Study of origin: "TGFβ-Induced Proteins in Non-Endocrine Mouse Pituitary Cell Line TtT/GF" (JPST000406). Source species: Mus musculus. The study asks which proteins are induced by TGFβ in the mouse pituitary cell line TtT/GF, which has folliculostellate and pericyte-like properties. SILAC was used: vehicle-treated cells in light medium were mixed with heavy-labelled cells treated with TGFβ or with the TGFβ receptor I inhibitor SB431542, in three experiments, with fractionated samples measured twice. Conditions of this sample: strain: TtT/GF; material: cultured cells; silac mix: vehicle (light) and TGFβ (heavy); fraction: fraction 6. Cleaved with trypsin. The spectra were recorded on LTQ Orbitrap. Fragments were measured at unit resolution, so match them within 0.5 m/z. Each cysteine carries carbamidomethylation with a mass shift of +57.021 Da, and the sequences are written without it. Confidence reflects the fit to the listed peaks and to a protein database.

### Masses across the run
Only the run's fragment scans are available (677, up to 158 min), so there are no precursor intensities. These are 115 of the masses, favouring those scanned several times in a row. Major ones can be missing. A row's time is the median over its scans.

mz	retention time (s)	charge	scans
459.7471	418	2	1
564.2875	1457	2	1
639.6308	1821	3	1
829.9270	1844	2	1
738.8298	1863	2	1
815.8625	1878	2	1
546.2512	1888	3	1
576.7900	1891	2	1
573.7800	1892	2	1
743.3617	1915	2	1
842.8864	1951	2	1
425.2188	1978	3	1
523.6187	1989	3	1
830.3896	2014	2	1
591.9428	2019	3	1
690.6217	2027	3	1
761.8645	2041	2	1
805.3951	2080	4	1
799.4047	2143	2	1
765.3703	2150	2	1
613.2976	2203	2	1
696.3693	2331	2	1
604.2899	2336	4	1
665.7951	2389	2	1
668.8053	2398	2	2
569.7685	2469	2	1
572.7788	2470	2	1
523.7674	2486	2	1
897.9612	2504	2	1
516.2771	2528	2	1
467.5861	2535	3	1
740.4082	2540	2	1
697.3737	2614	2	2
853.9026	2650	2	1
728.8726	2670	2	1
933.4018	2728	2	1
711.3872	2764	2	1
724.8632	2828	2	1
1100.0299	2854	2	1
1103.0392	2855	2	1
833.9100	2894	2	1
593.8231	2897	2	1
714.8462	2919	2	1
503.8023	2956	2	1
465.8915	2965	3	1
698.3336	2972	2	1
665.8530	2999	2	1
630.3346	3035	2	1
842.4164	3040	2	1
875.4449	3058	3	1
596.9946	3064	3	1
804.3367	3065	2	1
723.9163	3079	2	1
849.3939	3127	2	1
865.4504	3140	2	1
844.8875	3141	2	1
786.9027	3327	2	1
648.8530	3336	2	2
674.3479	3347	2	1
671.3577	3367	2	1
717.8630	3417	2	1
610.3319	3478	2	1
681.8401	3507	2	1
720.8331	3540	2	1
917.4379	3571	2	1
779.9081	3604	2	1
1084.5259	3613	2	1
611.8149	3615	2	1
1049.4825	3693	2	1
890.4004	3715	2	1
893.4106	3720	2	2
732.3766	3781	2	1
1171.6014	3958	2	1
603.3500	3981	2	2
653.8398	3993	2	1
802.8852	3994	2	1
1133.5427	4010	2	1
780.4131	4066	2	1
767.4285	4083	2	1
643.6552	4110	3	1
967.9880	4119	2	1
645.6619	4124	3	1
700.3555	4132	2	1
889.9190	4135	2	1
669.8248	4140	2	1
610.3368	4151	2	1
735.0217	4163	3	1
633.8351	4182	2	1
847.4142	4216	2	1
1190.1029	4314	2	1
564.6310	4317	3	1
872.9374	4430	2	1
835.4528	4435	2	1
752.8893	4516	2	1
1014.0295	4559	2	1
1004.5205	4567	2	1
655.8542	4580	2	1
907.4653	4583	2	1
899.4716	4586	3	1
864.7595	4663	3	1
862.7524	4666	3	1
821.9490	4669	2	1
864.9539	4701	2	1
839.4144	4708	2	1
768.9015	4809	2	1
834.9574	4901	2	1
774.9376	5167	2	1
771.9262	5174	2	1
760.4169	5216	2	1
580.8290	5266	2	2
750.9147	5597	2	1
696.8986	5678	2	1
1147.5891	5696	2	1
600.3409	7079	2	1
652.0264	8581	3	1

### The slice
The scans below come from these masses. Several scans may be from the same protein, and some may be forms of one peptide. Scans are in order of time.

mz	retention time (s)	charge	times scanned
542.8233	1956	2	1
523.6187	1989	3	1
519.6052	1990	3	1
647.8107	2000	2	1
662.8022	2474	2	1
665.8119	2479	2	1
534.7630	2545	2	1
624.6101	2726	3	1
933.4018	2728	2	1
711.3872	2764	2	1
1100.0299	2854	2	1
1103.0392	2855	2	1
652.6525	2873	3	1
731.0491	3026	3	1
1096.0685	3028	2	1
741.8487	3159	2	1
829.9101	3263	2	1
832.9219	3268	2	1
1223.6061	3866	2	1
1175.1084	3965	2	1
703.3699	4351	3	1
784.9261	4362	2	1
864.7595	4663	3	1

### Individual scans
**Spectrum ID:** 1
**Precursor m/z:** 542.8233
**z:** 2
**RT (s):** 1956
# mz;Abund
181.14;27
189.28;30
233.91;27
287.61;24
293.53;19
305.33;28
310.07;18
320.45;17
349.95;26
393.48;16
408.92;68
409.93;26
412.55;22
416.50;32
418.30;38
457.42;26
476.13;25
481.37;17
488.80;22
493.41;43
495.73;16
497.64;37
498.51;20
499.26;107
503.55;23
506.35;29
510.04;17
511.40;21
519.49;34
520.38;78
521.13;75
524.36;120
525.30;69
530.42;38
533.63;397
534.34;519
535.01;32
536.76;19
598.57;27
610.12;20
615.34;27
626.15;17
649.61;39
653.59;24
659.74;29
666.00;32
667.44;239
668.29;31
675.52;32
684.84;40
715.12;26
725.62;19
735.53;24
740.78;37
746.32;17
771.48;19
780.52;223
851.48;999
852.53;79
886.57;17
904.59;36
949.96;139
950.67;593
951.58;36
Explained peaks:
181.14,y1 +R[+6.0201]
667.44,y5
780.52,y6 +L
851.48,y7 +A
950.67,y8 +V
305.33,b3 +K[+6.0201]VA
418.30,b4 +L
904.59,b8
520.38,y4-H2O
530.42,b5-NH3
533.63,precursor-H2O++
668.29,y5 13C
852.53,y7 13C
951.58,y8 13C
Best hit: K[+6.0201]VALEEVER[+6.0201]
Reliability: 99%
From: Plectin (Plec, Q9QXS1)

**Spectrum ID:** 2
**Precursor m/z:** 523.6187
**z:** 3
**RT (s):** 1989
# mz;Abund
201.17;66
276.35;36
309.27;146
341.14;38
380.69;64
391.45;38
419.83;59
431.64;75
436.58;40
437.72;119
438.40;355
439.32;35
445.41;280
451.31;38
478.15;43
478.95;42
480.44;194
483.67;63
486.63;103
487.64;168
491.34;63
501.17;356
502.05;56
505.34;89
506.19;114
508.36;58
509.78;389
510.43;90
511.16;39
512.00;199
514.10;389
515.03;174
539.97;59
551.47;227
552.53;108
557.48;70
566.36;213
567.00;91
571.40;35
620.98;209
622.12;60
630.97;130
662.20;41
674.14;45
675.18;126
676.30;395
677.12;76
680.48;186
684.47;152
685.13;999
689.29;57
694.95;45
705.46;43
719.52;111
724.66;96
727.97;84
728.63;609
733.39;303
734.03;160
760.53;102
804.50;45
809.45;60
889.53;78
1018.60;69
Explained peaks:
309.27,y2 +QR[+6.0201]
438.40,y3 +E
551.47,y4 +L
276.35,y4++
680.48,y5 +E
809.45,y6 +E
539.97,y9++ +PTA
620.98,y10++ +R[+6.0201]
685.13,y11++ +Q
728.63,y12++ +S
201.17,b2 +LS
760.53,b7
889.53,b8 +E
445.41,b8++
1018.60,b9 +E
509.78,b9++
566.36,b10++ +L
630.97,b11++ +E
694.95,b12++ +Q
719.52,y12-H2O++
571.40,b5-NH3
439.32,y3 13C
552.53,y4 13C
Best hit: LSQR[+6.0201]PTAEELEQR[+6.0201]
Reliability: 99%
From: Phosphatase and actin regulator 1 (Phactr1, Q2M3X8) (or a close relative)

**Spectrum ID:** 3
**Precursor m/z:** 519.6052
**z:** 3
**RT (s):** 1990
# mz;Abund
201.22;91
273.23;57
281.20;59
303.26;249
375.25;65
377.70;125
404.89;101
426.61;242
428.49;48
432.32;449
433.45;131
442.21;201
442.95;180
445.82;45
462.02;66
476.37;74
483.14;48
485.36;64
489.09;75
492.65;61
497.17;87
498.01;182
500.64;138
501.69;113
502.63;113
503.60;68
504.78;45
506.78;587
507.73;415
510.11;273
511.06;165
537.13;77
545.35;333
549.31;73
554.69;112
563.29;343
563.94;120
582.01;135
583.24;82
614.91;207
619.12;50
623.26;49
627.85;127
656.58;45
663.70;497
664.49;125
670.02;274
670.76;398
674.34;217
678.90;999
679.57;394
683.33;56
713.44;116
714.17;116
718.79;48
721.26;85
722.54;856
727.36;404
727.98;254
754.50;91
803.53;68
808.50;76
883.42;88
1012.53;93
Against scan 2, the neutral mass is about 12.04 Da lighter. Recurring here: scan 2's b2. Shifted by that mass, divided by the ion's charge: that scan's y10++ to 614.91, y11++ to 678.90, y12++ to 722.54.
Explained peaks:
303.26,y2 +QR
432.32,y3 +E
545.35,y4 +L
273.23,y4++
674.34,y5 +E
803.53,y6 +E
537.13,y9++ +PTA
614.91,y10++ +R
678.90,y11++ +Q
722.54,y12++ +S
201.22,b2 +LS
485.36,b4 +QR
683.33,b6 +PT
754.50,b7 +A
377.70,b7++
883.42,b8 +E
442.21,b8++
1012.53,b9 +E
506.78,b9++
563.29,b10++ +L
627.85,b11++ +E
670.02,y11-H2O++
713.44,y12-H2O++
498.01,b9-H2O++
433.45,y3 13C
Best hit: LSQRPTAEELEQR
Reliability: 99%
From: Phosphatase and actin regulator 1 (Phactr1, Q2M3X8) (or a close relative)

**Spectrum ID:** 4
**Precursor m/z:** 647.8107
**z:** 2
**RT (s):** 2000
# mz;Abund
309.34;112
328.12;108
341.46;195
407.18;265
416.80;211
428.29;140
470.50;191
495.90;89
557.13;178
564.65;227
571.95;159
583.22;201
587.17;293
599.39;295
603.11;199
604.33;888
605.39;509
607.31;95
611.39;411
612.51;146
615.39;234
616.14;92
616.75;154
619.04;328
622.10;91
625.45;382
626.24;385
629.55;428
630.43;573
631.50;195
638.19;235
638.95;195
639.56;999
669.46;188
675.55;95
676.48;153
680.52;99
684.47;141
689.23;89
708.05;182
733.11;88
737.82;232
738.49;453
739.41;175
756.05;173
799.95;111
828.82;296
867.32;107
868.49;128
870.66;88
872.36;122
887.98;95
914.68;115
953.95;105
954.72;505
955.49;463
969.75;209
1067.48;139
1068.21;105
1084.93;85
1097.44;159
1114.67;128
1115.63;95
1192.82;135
Explained peaks:
407.18,y3 +PER[+6.0201]
738.49,y6 +GNC
867.32,y7 +E
954.72,y8 +S
1067.48,y9 +I
428.29,b4
1114.67,b10
341.46,b3 or y5++
739.41,y6 13C
1115.63,b10 13C
Best hit: INISEGNCPER[+6.0201]
Reliability: 99%
From: Poly(rC)-binding protein 1 (Pcbp1, P60335) (or a close relative)

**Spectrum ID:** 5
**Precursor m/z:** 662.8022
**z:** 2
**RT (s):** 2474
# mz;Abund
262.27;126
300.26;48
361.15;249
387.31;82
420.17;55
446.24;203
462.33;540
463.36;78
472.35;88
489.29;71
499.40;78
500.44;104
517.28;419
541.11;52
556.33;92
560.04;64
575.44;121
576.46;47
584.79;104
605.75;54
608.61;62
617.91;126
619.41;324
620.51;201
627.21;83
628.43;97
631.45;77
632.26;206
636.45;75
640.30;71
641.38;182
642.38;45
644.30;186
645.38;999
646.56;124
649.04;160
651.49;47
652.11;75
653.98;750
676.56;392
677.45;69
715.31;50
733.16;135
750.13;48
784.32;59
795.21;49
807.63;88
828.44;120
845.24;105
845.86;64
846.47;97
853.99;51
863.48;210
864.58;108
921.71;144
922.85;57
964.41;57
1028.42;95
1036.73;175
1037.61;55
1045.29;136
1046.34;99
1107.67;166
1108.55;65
Explained peaks:
262.27,y2 +SR
462.33,y4 +TV
575.44,y5 +L
676.56,y6 +T
807.63,y7 +M
921.71,y8 +N
1036.73,y9 +D
1107.67,y10 +A
863.48,b8
964.41,b9 +T
631.45,b6-H2O
632.26,b6-NH3
653.98,precursor-H2O++
463.36,y4 13C
576.46,y5 13C
677.45,y6 13C
864.58,b8 13C
922.85,y8 13C
1037.61,y9 13C
1108.55,y10 13C
Best hit: GCADNMTLTVSR
Reliability: 99%
From: PDZ and LIM domain protein 1 (Pdlim1, O70400)

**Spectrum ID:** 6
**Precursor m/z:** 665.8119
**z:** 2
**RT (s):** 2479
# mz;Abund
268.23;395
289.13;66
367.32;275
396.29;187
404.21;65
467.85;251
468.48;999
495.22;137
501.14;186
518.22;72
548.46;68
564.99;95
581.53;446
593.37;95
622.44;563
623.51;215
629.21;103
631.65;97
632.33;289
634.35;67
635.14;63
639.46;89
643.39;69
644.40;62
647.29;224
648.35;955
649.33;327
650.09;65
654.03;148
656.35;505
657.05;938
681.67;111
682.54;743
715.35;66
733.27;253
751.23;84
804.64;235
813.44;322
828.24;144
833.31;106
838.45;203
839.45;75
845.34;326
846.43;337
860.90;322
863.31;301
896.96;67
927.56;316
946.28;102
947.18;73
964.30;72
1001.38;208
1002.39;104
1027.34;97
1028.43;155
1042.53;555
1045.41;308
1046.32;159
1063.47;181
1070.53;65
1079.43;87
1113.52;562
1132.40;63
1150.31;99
Relative to scan 5, this peptide measures about 6.02 Da heavier. Shared peaks include scan 5's b8 and b9. Shifted by that mass: scan 5's y2 to 268.23, y4 to 468.48, y5 to 581.53, y6 to 682.54, y7 to 813.44.
Explained peaks:
268.23,y2 +SR[+6.0201]
367.32,y3 +V
468.48,y4 +T
581.53,y5 +L
682.54,y6 +T
813.44,y7 +M
927.56,y8 +N
1042.53,y9 +D
1113.52,y10 +A
289.13,b3 +GCA
404.21,b4 +D
518.22,b5 +N
863.31,b8 +MTL
964.30,b9 +T
1063.47,b10 +V
548.46,y10-H2O++
501.14,b5-NH3
632.33,b6-NH3
733.27,b7-NH3
845.34,b8-H2O
946.28,b9-H2O
1045.41,b10-H2O
1132.40,b11-H2O
657.05,precursor-H2O++
947.18,b9-H2O 13C
1046.32,b10-H2O 13C
Best hit: GCADNMTLTVSR[+6.0201]
Reliability: 99%
From: PDZ and LIM domain protein 1 (Pdlim1, O70400)

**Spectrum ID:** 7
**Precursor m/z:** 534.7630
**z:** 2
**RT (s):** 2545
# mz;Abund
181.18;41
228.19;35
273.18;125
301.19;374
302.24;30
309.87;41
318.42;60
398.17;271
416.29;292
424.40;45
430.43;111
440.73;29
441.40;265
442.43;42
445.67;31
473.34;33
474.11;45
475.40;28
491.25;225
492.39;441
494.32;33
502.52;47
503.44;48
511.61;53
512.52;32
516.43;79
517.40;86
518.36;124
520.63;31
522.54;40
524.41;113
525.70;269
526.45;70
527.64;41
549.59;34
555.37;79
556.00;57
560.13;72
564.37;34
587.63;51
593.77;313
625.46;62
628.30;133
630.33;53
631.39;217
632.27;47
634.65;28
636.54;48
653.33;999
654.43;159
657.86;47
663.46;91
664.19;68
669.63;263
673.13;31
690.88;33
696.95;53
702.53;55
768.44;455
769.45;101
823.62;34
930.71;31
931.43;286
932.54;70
Explained peaks:
181.18,y1 +R[+6.0201]
441.40,y3 +FL
653.33,y5 +PD
768.44,y6 +D
931.43,y7 +Y
301.19,b2 +HY
416.29,b3 +D
628.30,b5 +PD
424.40,y3-NH3
398.17,b3-H2O
273.18,a2
525.70,precursor-H2O++
442.43,y3 13C
654.43,y5 13C
769.45,y6 13C
932.54,y7 13C
Best hit: HYDPDFLR[+6.0201]
Reliability: 99%
From: N-acylethanolamine-hydrolyzing acid amidase (Naaa, Q9D7V9)

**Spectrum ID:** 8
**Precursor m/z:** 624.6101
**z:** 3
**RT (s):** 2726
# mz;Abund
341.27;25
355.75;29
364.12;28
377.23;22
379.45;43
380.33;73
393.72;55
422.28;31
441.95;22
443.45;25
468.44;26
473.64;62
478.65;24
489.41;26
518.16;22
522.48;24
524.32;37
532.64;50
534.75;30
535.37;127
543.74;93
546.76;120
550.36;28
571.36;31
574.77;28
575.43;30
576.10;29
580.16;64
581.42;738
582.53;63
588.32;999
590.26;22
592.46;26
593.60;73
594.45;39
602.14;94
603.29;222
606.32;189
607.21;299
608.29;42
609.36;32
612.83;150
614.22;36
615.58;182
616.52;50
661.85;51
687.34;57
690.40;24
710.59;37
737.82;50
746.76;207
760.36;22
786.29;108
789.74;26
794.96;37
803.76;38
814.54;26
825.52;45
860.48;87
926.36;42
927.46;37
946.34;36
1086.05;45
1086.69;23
Explained peaks:
380.33,y3 +NLK[+6.0201]
550.36,y5 +GI
710.59,y6 +C
825.52,y7 +D
1086.69,y9 +CT
543.74,y9++
364.12,b3 +HPE
687.34,b5 +CY
786.29,b6 +V
946.34,b7 +C
581.42,b9++ +TD
746.76,b12++ +CGI
860.48,b14++ +NL
Best hit: HPECYVCTDCGINLK[+6.0201]
Reliability: 99%
From: PDZ and LIM domain protein 1 (Pdlim1, O70400)

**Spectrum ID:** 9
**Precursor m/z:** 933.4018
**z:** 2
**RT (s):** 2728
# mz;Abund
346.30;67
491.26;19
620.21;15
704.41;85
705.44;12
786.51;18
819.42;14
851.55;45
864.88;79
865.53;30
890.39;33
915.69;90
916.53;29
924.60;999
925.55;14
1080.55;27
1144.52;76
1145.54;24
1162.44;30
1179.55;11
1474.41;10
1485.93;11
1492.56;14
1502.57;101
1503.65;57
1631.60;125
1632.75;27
Against scan 8, this peptide measures about 6.02 Da lighter. Shifted by that mass: that scan's y6 to 704.41, y7 to 819.42, y9 to 1080.55.
Explained peaks:
704.41,y6
819.42,y7 +D
1080.55,y9 +CT
1179.55,y10 +V
1502.57,y12 +CY
1631.60,y13 +E
864.88,y14++ +P
1162.44,b9
1492.56,b12 +CGI
346.30,b3-H2O
1144.52,b9-H2O
851.55,b14-H2O++
924.60,precursor-H2O++
705.44,y6 13C
1145.54,b9-H2O 13C
1503.65,y12 13C
1632.75,y13 13C
Best hit: HPECYVCTDCGINLK
Reliability: 99%
From: PDZ and LIM domain protein 1 (Pdlim1, O70400)

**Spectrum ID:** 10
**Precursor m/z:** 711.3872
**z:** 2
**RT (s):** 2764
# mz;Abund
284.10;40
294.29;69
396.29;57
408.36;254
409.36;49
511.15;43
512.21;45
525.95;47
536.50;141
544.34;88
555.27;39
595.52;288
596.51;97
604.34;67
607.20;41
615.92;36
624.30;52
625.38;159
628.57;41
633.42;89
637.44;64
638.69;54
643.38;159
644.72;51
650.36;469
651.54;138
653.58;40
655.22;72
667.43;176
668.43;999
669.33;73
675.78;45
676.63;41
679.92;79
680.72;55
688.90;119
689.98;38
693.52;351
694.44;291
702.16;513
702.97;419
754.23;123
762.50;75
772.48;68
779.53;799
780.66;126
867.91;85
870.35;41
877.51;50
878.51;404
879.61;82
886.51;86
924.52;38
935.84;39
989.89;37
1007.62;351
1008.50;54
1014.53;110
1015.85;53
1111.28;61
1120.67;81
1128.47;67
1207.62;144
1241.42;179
Explained peaks:
294.29,y2 +LR[+6.0201]
408.36,y3 +N
536.50,y4 +Q
650.36,y5 +N
779.53,y6 +E
878.51,y7 +V
1007.62,y8 +E
1120.67,y9 +L
1207.62,y10 +S
604.34,y10++
544.34,b5
643.38,b6 +V
772.48,b7 +E
886.51,b8 +N
1014.53,b9 +Q
1128.47,b10 +N
633.42,y5-NH3
762.50,y6-NH3
595.52,y10-H2O++
284.10,b3-H2O
625.38,b6-H2O
702.16,precursor-H2O++
409.36,y3 13C
651.54,y5 13C
780.66,y6 13C
879.61,y7 13C
1008.50,y8 13C
Best hit: ITSLEVENQNLR[+6.0201]
Reliability: 99%
From: Elongation factor 1-delta (Eef1d, P57776)

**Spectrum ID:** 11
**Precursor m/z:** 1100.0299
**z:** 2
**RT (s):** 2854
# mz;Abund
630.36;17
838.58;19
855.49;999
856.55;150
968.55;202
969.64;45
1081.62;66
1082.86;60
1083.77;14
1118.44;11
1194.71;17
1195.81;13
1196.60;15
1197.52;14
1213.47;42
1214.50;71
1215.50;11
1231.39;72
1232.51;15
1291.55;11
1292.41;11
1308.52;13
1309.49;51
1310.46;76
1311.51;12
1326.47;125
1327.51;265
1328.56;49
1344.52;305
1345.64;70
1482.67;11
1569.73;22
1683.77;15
Explained peaks:
855.49,y7
968.55,y8 +I
1081.62,y9 +I
1118.44,b10
1231.39,b11 +I
1344.52,b12 +I
1213.47,b11-H2O
1214.50,b11-NH3
1326.47,b12-H2O
1327.51,b12-NH3
856.55,y7 13C
969.64,y8 13C
1215.50,b11-NH3 13C
1232.51,b11 13C
1328.56,b12-NH3 13C
1345.64,b12 13C
Best hit: NTNDANSCQIIIPQNQVNR
Reliability: 90%
From: Rab GDP dissociation inhibitor beta (Gdi2, Q61598) (or a close relative)

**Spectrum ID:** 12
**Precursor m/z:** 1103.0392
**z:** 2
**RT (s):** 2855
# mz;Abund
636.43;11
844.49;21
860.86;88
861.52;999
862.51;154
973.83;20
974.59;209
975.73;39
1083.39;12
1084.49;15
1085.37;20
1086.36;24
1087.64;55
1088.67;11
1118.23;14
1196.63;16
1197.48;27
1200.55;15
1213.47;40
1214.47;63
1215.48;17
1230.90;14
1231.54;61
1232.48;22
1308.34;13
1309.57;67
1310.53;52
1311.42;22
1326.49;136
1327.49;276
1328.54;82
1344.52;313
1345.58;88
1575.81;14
Relative to scan 11, this peptide measures about 6.02 Da heavier. Shared peaks include that scan's b11 and b12. Moved by the same mass: that scan's y7 to 861.52, y8 to 974.59, y9 to 1087.64.
Explained peaks:
636.43,y5
861.52,y7 +PQ
974.59,y8 +I
1087.64,y9 +I
1231.54,b11
1344.52,b12 +I
844.49,y7-NH3
1213.47,b11-H2O
1214.47,b11-NH3
1326.49,b12-H2O
1327.49,b12-NH3
862.51,y7 13C
975.73,y8 13C
1088.67,y9 13C
1215.48,b11-NH3 13C
1232.48,b11 13C
1328.54,b12-NH3 13C
1345.58,b12 13C
Best hit: NTNDANSCQIIIPQNQVNR[+6.0201]
Reliability: 90%
From: Rab GDP dissociation inhibitor beta (Gdi2, Q61598) (or a close relative)

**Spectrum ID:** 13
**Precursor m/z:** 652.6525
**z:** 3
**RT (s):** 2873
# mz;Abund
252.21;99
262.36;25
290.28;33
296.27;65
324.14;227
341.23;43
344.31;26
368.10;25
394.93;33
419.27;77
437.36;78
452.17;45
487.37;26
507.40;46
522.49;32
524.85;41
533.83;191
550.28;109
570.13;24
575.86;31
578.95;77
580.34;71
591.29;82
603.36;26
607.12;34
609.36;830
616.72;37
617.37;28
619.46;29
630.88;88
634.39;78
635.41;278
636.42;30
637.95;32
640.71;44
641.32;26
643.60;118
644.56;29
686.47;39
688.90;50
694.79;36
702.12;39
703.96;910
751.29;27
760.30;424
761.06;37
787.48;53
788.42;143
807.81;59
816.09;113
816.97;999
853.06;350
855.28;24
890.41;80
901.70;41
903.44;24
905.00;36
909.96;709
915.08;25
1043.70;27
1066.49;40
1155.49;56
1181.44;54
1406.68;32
Explained peaks:
252.21,y2 +AR[+6.0201]
580.34,y5 +QAE
788.42,y7 +HA
903.44,y8 +D
1066.49,y9 +Y
533.83,y9++
591.29,y10++ +D
1406.68,y12 +PQ
703.96,y12++
760.30,y13++ +L
816.97,y14++ +I
909.96,y15++ +W
324.14,b2 +HW
550.28,b4 +IL
890.41,b7 +PQD
688.90,b11++
853.06,b14++ +QAE
634.39,y6-NH3
419.27,b3-H2O
Best hit: HWILPQDYDHAQAEAR[+6.0201]
Reliability: 99%
From: Reticulocalbin-1 (Rcn1, Q05186)

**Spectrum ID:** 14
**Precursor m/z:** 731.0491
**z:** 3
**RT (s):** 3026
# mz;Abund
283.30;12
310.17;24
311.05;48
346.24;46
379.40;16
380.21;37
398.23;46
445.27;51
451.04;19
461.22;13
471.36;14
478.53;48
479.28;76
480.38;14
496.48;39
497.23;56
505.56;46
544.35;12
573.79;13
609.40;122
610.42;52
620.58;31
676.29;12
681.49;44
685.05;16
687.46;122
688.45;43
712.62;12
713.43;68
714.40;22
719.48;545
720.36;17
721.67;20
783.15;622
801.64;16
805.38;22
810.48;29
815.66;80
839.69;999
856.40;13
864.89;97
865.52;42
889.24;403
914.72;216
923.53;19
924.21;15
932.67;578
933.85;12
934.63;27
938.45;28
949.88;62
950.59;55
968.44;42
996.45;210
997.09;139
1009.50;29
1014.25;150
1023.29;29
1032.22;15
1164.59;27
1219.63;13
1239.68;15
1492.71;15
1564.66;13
Explained peaks:
346.24,y3 +AQK
445.27,y4 +V
681.49,y6 +HV
810.48,y7 +E
938.45,y8 +Q
1009.50,y9 +A
505.56,y9++
1239.68,y11 +TE
620.58,y11++
783.15,y14++ +PVE
839.69,y15++ +L
889.24,y16++ +V
932.67,y17++ +S
996.45,y19++ +GA
310.17,b4-H2O
311.05,b4-NH3
398.23,b5-NH3
497.23,b6-NH3
609.40,b7-H2O
805.38,b9-H2O
934.63,b10-H2O
1164.59,b12-H2O
864.89,b17-H2O++
914.72,b18-H2O++
1014.25,b20-H2O++
610.42,b7-H2O 13C
Best hit: QAGASVLPVETEAQEHVVAQK
Reliability: 99%
From: Band 4.1-like protein 2 (Epb41l2, O70318)

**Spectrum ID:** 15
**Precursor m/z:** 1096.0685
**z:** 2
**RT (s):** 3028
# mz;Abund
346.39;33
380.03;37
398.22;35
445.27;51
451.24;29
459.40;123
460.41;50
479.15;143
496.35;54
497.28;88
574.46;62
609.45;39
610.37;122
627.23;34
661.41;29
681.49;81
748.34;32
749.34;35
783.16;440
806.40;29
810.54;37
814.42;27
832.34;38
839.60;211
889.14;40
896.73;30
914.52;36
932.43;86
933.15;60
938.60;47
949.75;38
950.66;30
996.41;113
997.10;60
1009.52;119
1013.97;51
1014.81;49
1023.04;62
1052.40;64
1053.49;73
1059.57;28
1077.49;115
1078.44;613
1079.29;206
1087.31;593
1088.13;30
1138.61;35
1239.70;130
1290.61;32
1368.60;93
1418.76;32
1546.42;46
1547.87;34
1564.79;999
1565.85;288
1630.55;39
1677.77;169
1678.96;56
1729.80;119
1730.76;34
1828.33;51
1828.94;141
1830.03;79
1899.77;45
Same neutral mass as scan 14, in a different charge state and at about the same time. Recurring here: scan 14's y8, y9, y11, y14++, y15++, y16++, y17++ and y19++.
Explained peaks:
445.27,y4
681.49,y6 +HV
810.54,y7 +E
938.60,y8 +Q
1009.52,y9 +A
1138.61,y10 +E
1239.70,y11 +T
1368.60,y12 +E
1564.79,y14 +PV
783.16,y14++
1677.77,y15 +L
839.60,y15++
889.14,y16++ +V
932.43,y17++ +S
996.41,y19++ +GA
627.23,b7
1053.49,b11
1547.87,y14-NH3
398.22,b5-NH3
496.35,b6-H2O
497.28,b6-NH3
609.45,b7-H2O
610.37,b7-NH3
806.40,b9-NH3
1729.80,b17-NH3
1828.94,b18-NH3
1087.31,precursor-H2O++
1565.85,y14 13C
1678.96,y15 13C
1730.76,b17-NH3 13C
1830.03,b18-NH3 13C
Best hit: QAGASVLPVETEAQEHVVAQK
Reliability: 99%
From: Band 4.1-like protein 2 (Epb41l2, O70318)

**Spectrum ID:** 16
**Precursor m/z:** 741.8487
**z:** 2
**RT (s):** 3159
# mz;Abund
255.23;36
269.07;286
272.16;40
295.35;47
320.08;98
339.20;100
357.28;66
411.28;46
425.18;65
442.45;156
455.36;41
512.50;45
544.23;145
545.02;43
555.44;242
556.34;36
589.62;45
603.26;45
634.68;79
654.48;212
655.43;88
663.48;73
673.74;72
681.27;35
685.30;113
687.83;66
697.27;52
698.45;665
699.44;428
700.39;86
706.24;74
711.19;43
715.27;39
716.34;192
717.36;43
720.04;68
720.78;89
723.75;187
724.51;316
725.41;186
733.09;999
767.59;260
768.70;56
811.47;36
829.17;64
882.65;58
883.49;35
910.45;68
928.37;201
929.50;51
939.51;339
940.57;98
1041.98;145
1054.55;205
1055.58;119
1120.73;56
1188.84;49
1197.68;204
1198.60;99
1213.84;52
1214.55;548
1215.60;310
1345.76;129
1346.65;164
Explained peaks:
295.35,y2 +NR[+6.0201]
442.45,y3 +F
555.44,y4 +I
654.48,y5 +V
767.59,y6 +I
882.65,y7 +D
939.51,y8 +G
1054.55,y9 +D
1214.55,y10 +C
1345.76,y11 +M
269.07,b2 +HM
544.23,b4 +CD
716.34,b6 +GD
829.17,b7 +I
928.37,b8 +V
425.18,y3-NH3
1197.68,y10-NH3
411.28,b3-H2O
811.47,b7-H2O
910.45,b8-H2O
733.09,precursor-H2O++
556.34,y4 13C
655.43,y5 13C
717.36,b6 13C
768.70,y6 13C
883.49,y7 13C
929.50,b8 13C
940.57,y8 13C
1055.58,y9 13C
1198.60,y10-NH3 13C
1215.60,y10 13C
Best hit: HMCDGDIVIFNR[+6.0201]
Reliability: 99%
From: DNA-directed RNA polymerase II subunit RPB1 (Polr2a, P08775)

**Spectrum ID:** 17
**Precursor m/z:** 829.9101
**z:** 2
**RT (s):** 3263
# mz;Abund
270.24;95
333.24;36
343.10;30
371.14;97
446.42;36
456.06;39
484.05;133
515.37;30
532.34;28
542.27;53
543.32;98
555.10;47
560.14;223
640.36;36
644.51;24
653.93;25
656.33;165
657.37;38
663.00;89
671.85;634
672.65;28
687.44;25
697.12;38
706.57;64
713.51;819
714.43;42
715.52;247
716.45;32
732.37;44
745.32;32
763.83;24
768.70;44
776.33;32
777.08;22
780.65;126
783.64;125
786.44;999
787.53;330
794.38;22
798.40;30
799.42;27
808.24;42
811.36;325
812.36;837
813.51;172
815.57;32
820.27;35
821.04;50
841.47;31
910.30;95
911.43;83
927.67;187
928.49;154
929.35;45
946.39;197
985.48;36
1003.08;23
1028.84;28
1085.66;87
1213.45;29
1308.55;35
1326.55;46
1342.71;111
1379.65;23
Explained peaks:
333.24,y3 +ASR
446.42,y4 +L
656.33,y6 +PI
713.51,y7 +G
927.67,y9 +TI
1085.66,y11 +GT
543.32,y11++
1342.71,y13 +PC
671.85,y13++
715.52,y14++ +S
732.37,b7
946.39,b9 +TI
1213.45,b12 +GPI
1326.55,b13 +L
542.27,y5-NH3
663.00,y13-H2O++
985.48,b10-H2O
1308.55,b13-H2O
1379.65,b14-H2O
821.04,precursor-H2O++
657.37,y6 13C
714.43,y7 13C
Best hit: NDSPCGTTIGPILASR
Reliability: 99%
From: Aspartyl aminopeptidase (Dnpep, Q9Z2W0)

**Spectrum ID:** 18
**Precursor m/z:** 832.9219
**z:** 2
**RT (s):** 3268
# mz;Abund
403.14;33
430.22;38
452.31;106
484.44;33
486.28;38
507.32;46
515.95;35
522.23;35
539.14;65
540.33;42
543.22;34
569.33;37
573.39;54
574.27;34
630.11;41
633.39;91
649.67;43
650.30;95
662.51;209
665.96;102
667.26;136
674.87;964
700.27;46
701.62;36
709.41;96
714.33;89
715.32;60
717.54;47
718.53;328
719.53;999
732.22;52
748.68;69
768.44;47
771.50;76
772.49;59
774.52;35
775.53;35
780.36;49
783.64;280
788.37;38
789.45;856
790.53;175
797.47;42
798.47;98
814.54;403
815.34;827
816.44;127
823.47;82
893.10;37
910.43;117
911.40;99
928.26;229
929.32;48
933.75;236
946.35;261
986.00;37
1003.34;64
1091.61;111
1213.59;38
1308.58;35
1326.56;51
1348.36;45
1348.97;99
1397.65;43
Against scan 17, this peptide measures about 6.02 Da heavier. Recurring here: that scan's b7, b9, b12 and b13. Moved by the same mass: that scan's y4 to 452.31, y6 to 662.51, y7 to 719.53, y9 to 933.75, y11 to 1091.61.
Explained peaks:
452.31,y4
662.51,y6 +PI
719.53,y7 +G
933.75,y9 +TI
1091.61,y11 +GT
1348.97,y13 +PC
674.87,y13++
718.53,y14++ +S
732.22,b7
946.35,b9 +TI
1003.34,b10 +G
1213.59,b12 +PI
1326.56,b13 +L
1397.65,b14 +A
701.62,y7-H2O
665.96,y13-H2O++
709.41,y14-H2O++
714.33,b7-H2O
815.34,b8-H2O
928.26,b9-H2O
1308.58,b13-H2O
Best hit: NDSPCGTTIGPILASR[+6.0201]
Reliability: 99%
From: Aspartyl aminopeptidase (Dnpep, Q9Z2W0)

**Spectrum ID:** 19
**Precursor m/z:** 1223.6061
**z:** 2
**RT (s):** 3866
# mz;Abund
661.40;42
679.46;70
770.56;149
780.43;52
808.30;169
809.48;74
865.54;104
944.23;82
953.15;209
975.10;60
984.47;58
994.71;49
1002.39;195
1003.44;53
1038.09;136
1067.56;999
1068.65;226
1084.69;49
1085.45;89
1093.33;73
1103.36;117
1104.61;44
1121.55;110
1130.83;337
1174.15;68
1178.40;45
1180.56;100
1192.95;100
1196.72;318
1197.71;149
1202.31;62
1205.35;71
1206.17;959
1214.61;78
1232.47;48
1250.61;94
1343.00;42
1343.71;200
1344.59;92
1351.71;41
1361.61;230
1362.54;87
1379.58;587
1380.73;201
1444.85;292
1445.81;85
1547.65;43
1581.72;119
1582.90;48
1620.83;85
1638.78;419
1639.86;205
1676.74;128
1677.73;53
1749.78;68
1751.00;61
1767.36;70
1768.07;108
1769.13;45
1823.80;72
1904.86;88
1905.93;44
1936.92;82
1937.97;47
Explained peaks:
770.56,y6
1067.56,y9 +PAE
1196.72,y10 +E
1343.71,y11 +F
1444.85,y12 +T
1581.72,y13 +H
1638.78,y14 +G
1768.07,y15 +E
1904.86,y16 +H
953.15,y16++
1038.09,y18++ +GL
1130.83,y20++ +GQ
1174.15,y21++ +S
679.46,b7
808.30,b8 +E
865.54,b9 +G
1002.39,b10 +H
1103.36,b11 +T
1250.61,b12 +F
1379.58,b13 +E
1547.65,b15 +PA
1676.74,b16 +E
1823.80,b17 +F
1936.92,b18 +I
1620.83,y14-H2O
1749.78,y15-H2O
944.23,y16-H2O++
1121.55,y20-H2O++
661.40,b7-H2O
984.47,b10-H2O
1085.45,b11-H2O
1232.47,b12-H2O
1361.61,b13-H2O
780.43,a8
1351.71,a13
1214.61,precursor-H2O++
809.48,b8 13C
1003.44,b10 13C
1068.65,y9 13C
1197.71,y10 13C
1344.59,y11 13C
1380.73,b13 13C
1445.81,y12 13C
1582.90,y13 13C
1639.86,y14 13C
1677.73,b16 13C
1769.13,y15 13C
1905.93,y16 13C
1937.97,b18 13C
Best hit: VSGQGLHEGHTFEPAEFIIDTR[+6.0201]
Reliability: 99%
From: Filamin-A (Flna, Q8BTM8)

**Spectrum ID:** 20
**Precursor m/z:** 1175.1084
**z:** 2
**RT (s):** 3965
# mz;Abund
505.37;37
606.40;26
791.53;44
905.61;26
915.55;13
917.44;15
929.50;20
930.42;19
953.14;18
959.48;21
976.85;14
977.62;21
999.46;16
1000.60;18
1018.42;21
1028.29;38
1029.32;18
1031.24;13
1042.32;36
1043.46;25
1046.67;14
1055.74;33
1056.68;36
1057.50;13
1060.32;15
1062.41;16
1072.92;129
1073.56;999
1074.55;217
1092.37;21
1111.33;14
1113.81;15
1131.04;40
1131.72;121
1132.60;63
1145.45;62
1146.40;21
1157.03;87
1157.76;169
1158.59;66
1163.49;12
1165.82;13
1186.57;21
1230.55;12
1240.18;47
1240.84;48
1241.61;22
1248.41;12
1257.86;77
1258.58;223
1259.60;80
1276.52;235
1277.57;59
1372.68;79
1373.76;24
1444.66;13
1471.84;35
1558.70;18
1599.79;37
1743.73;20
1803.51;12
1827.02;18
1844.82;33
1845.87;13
Explained peaks:
505.37,y4
606.40,y5 +T
791.53,y7 +GQ
905.61,y8 +N
1073.56,y10 +PA
1186.57,y11 +I
1257.86,y12 +A
1372.68,y13 +D
1471.84,y14 +V
1599.79,y15 +Q
977.62,b9
1092.37,b10 +D
1276.52,b12 +AI
1743.73,b17
1844.82,b18 +T
1055.74,y10-H2O
1056.68,y10-NH3
1145.45,b11-H2O
1258.58,b12-H2O
1057.50,y10-NH3 13C
1277.57,b12 13C
1845.87,b18 13C
Best hit: TETITGFQVDAIPANGQTPVQR[+6.0201]
Reliability: 99%
From: Fibronectin (Fn1, P11276)

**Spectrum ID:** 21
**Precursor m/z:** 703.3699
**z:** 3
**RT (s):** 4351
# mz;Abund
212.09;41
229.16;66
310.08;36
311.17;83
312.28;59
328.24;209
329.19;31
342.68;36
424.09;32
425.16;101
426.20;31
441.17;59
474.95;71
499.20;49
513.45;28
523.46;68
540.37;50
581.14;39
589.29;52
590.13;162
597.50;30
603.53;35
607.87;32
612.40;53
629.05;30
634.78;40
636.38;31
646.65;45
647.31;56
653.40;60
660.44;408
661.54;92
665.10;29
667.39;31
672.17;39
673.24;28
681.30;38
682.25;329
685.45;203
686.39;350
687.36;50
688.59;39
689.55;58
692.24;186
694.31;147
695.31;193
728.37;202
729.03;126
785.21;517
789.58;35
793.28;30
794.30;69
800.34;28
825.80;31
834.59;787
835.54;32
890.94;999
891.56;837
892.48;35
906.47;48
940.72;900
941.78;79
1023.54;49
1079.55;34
Explained peaks:
603.53,y11++
728.37,y13++ +YS
785.21,y14++ +L
834.59,y15++ +V
890.94,y16++ +L
940.72,y17++ +V
229.16,b2 +NN
328.24,b3 +V
441.17,b4 +L
540.37,b5 +V
653.40,b6 +L
311.17,b3-NH3
636.38,b6-NH3
Best hit: NNVLVLYSESEVAAESHLK[+6.0201]
Reliability: 90%
From: Protein disulfide-isomerase A5 (Pdia5, Q921X9)

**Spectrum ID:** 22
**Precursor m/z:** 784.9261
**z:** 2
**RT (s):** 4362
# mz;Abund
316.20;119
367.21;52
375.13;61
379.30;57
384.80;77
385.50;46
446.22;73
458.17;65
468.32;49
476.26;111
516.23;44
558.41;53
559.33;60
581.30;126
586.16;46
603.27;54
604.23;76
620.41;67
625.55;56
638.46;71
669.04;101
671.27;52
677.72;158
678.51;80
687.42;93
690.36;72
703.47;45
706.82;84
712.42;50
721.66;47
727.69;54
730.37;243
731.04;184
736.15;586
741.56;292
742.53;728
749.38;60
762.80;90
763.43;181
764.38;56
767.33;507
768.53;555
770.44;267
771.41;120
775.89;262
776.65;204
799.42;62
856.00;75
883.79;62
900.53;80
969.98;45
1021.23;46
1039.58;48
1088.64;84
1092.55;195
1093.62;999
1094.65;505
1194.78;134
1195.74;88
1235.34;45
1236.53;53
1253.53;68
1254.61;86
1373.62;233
Explained peaks:
316.20,y2 +YK[+6.0201]
770.44,y6
1093.62,y9 +PLL
1194.78,y10 +T
375.13,b3 +VDC
476.26,b4 +T
799.42,b7 +PLL
1253.53,b11
638.46,y5-H2O
669.04,y11-H2O++
458.17,b4-H2O
1236.53,b11-NH3
775.89,precursor-H2O++
771.41,y6 13C
1094.65,y9 13C
1195.74,y10 13C
Best hit: VDCTPLLNQLVYK[+6.0201]
Reliability: 99%
From: N-acetylated-alpha-linked acidic dipeptidase 2 (Naalad2, Q9CZR2)

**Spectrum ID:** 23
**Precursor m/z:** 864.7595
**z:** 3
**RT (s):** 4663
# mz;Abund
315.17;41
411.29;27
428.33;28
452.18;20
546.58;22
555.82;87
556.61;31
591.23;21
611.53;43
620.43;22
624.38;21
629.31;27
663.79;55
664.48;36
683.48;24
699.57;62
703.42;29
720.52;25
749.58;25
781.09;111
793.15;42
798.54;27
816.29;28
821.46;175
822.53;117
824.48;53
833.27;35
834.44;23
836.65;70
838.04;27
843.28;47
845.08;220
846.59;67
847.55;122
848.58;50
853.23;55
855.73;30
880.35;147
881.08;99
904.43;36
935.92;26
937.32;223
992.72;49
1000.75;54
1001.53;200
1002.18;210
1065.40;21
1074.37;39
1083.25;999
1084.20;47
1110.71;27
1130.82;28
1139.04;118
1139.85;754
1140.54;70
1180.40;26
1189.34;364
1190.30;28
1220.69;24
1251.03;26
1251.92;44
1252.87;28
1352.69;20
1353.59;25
Explained peaks:
1110.71,y9
555.82,y9++
663.79,y11++ +SE
699.57,y12++ +A
781.09,y13++ +Y
845.08,y14++ +Q
880.35,y15++ +A
937.32,y16++ +L
1001.53,y17++ +E
1083.25,y18++ +Y
1139.85,y19++ +L
1189.34,y20++ +V
315.17,b3 +TNV
428.33,b4 +L
591.23,b5 +Y
720.52,b6 +E
904.43,b8 +LA
1353.59,b12
1220.69,b21++
411.29,b4-NH3
703.42,b6-NH3
Best hit: TNVLYELAQYASEPSEQEHLHK[+6.0201]
Reliability: 99%
From: NADPH--cytochrome P450 reductase (Por, P37040)

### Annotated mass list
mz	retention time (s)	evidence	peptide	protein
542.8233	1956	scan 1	K[+6.0201]VALEEVER[+6.0201]	Plec
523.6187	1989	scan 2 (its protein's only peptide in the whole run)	LSQR[+6.0201]PTAEELEQR[+6.0201]	Phactr1 (or a close relative) (rests on one peptide)
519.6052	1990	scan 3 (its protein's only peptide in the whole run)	LSQRPTAEELEQR	Phactr1 (or a close relative) (rests on one peptide)
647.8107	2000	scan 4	INISEGNCPER[+6.0201]	Pcbp1 (or a close relative)
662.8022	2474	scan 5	GCADNMTLTVSR	Pdlim1
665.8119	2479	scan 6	GCADNMTLTVSR[+6.0201]	Pdlim1
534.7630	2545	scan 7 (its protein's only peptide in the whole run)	HYDPDFLR[+6.0201]	Naaa (rests on one peptide)
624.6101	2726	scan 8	HPECYVCTDCGINLK[+6.0201]	Pdlim1
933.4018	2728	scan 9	HPECYVCTDCGINLK	Pdlim1
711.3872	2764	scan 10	ITSLEVENQNLR[+6.0201]	Eef1d
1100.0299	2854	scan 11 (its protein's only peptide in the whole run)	NTNDANSCQIIIPQNQVNR	Gdi2 (or a close relative) (rests on one peptide)
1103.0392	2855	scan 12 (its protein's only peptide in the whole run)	NTNDANSCQIIIPQNQVNR[+6.0201]	Gdi2 (or a close relative) (rests on one peptide)
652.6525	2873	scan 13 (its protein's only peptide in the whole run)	HWILPQDYDHAQAEAR[+6.0201]	Rcn1 (rests on one peptide)
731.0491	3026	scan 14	QAGASVLPVETEAQEHVVAQK	Epb41l2
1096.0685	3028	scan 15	QAGASVLPVETEAQEHVVAQK	Epb41l2
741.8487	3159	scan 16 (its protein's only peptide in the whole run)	HMCDGDIVIFNR[+6.0201]	Polr2a (rests on one peptide)
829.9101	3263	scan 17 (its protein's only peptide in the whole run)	NDSPCGTTIGPILASR	Dnpep (rests on one peptide)
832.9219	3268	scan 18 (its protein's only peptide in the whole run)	NDSPCGTTIGPILASR[+6.0201]	Dnpep (rests on one peptide)
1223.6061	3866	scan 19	VSGQGLHEGHTFEPAEFIIDTR[+6.0201]	Flna
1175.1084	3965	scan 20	TETITGFQVDAIPANGQTPVQR[+6.0201]	Fn1
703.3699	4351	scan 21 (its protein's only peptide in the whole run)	NNVLVLYSESEVAAESHLK[+6.0201]	Pdia5 (rests on one peptide)
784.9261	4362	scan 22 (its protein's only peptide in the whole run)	VDCTPLLNQLVYK[+6.0201]	Naalad2 (rests on one peptide)
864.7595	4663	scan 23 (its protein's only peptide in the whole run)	TNVLYELAQYASEPSEQEHLHK[+6.0201]	Por (rests on one peptide)

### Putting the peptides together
- Scans 5, 6, 8 and 9: 2 peptides of PDZ and LIM domain protein 1 (Pdlim1, O70400). These scans cover residues 72-83 and 278-292 of its 327 residues.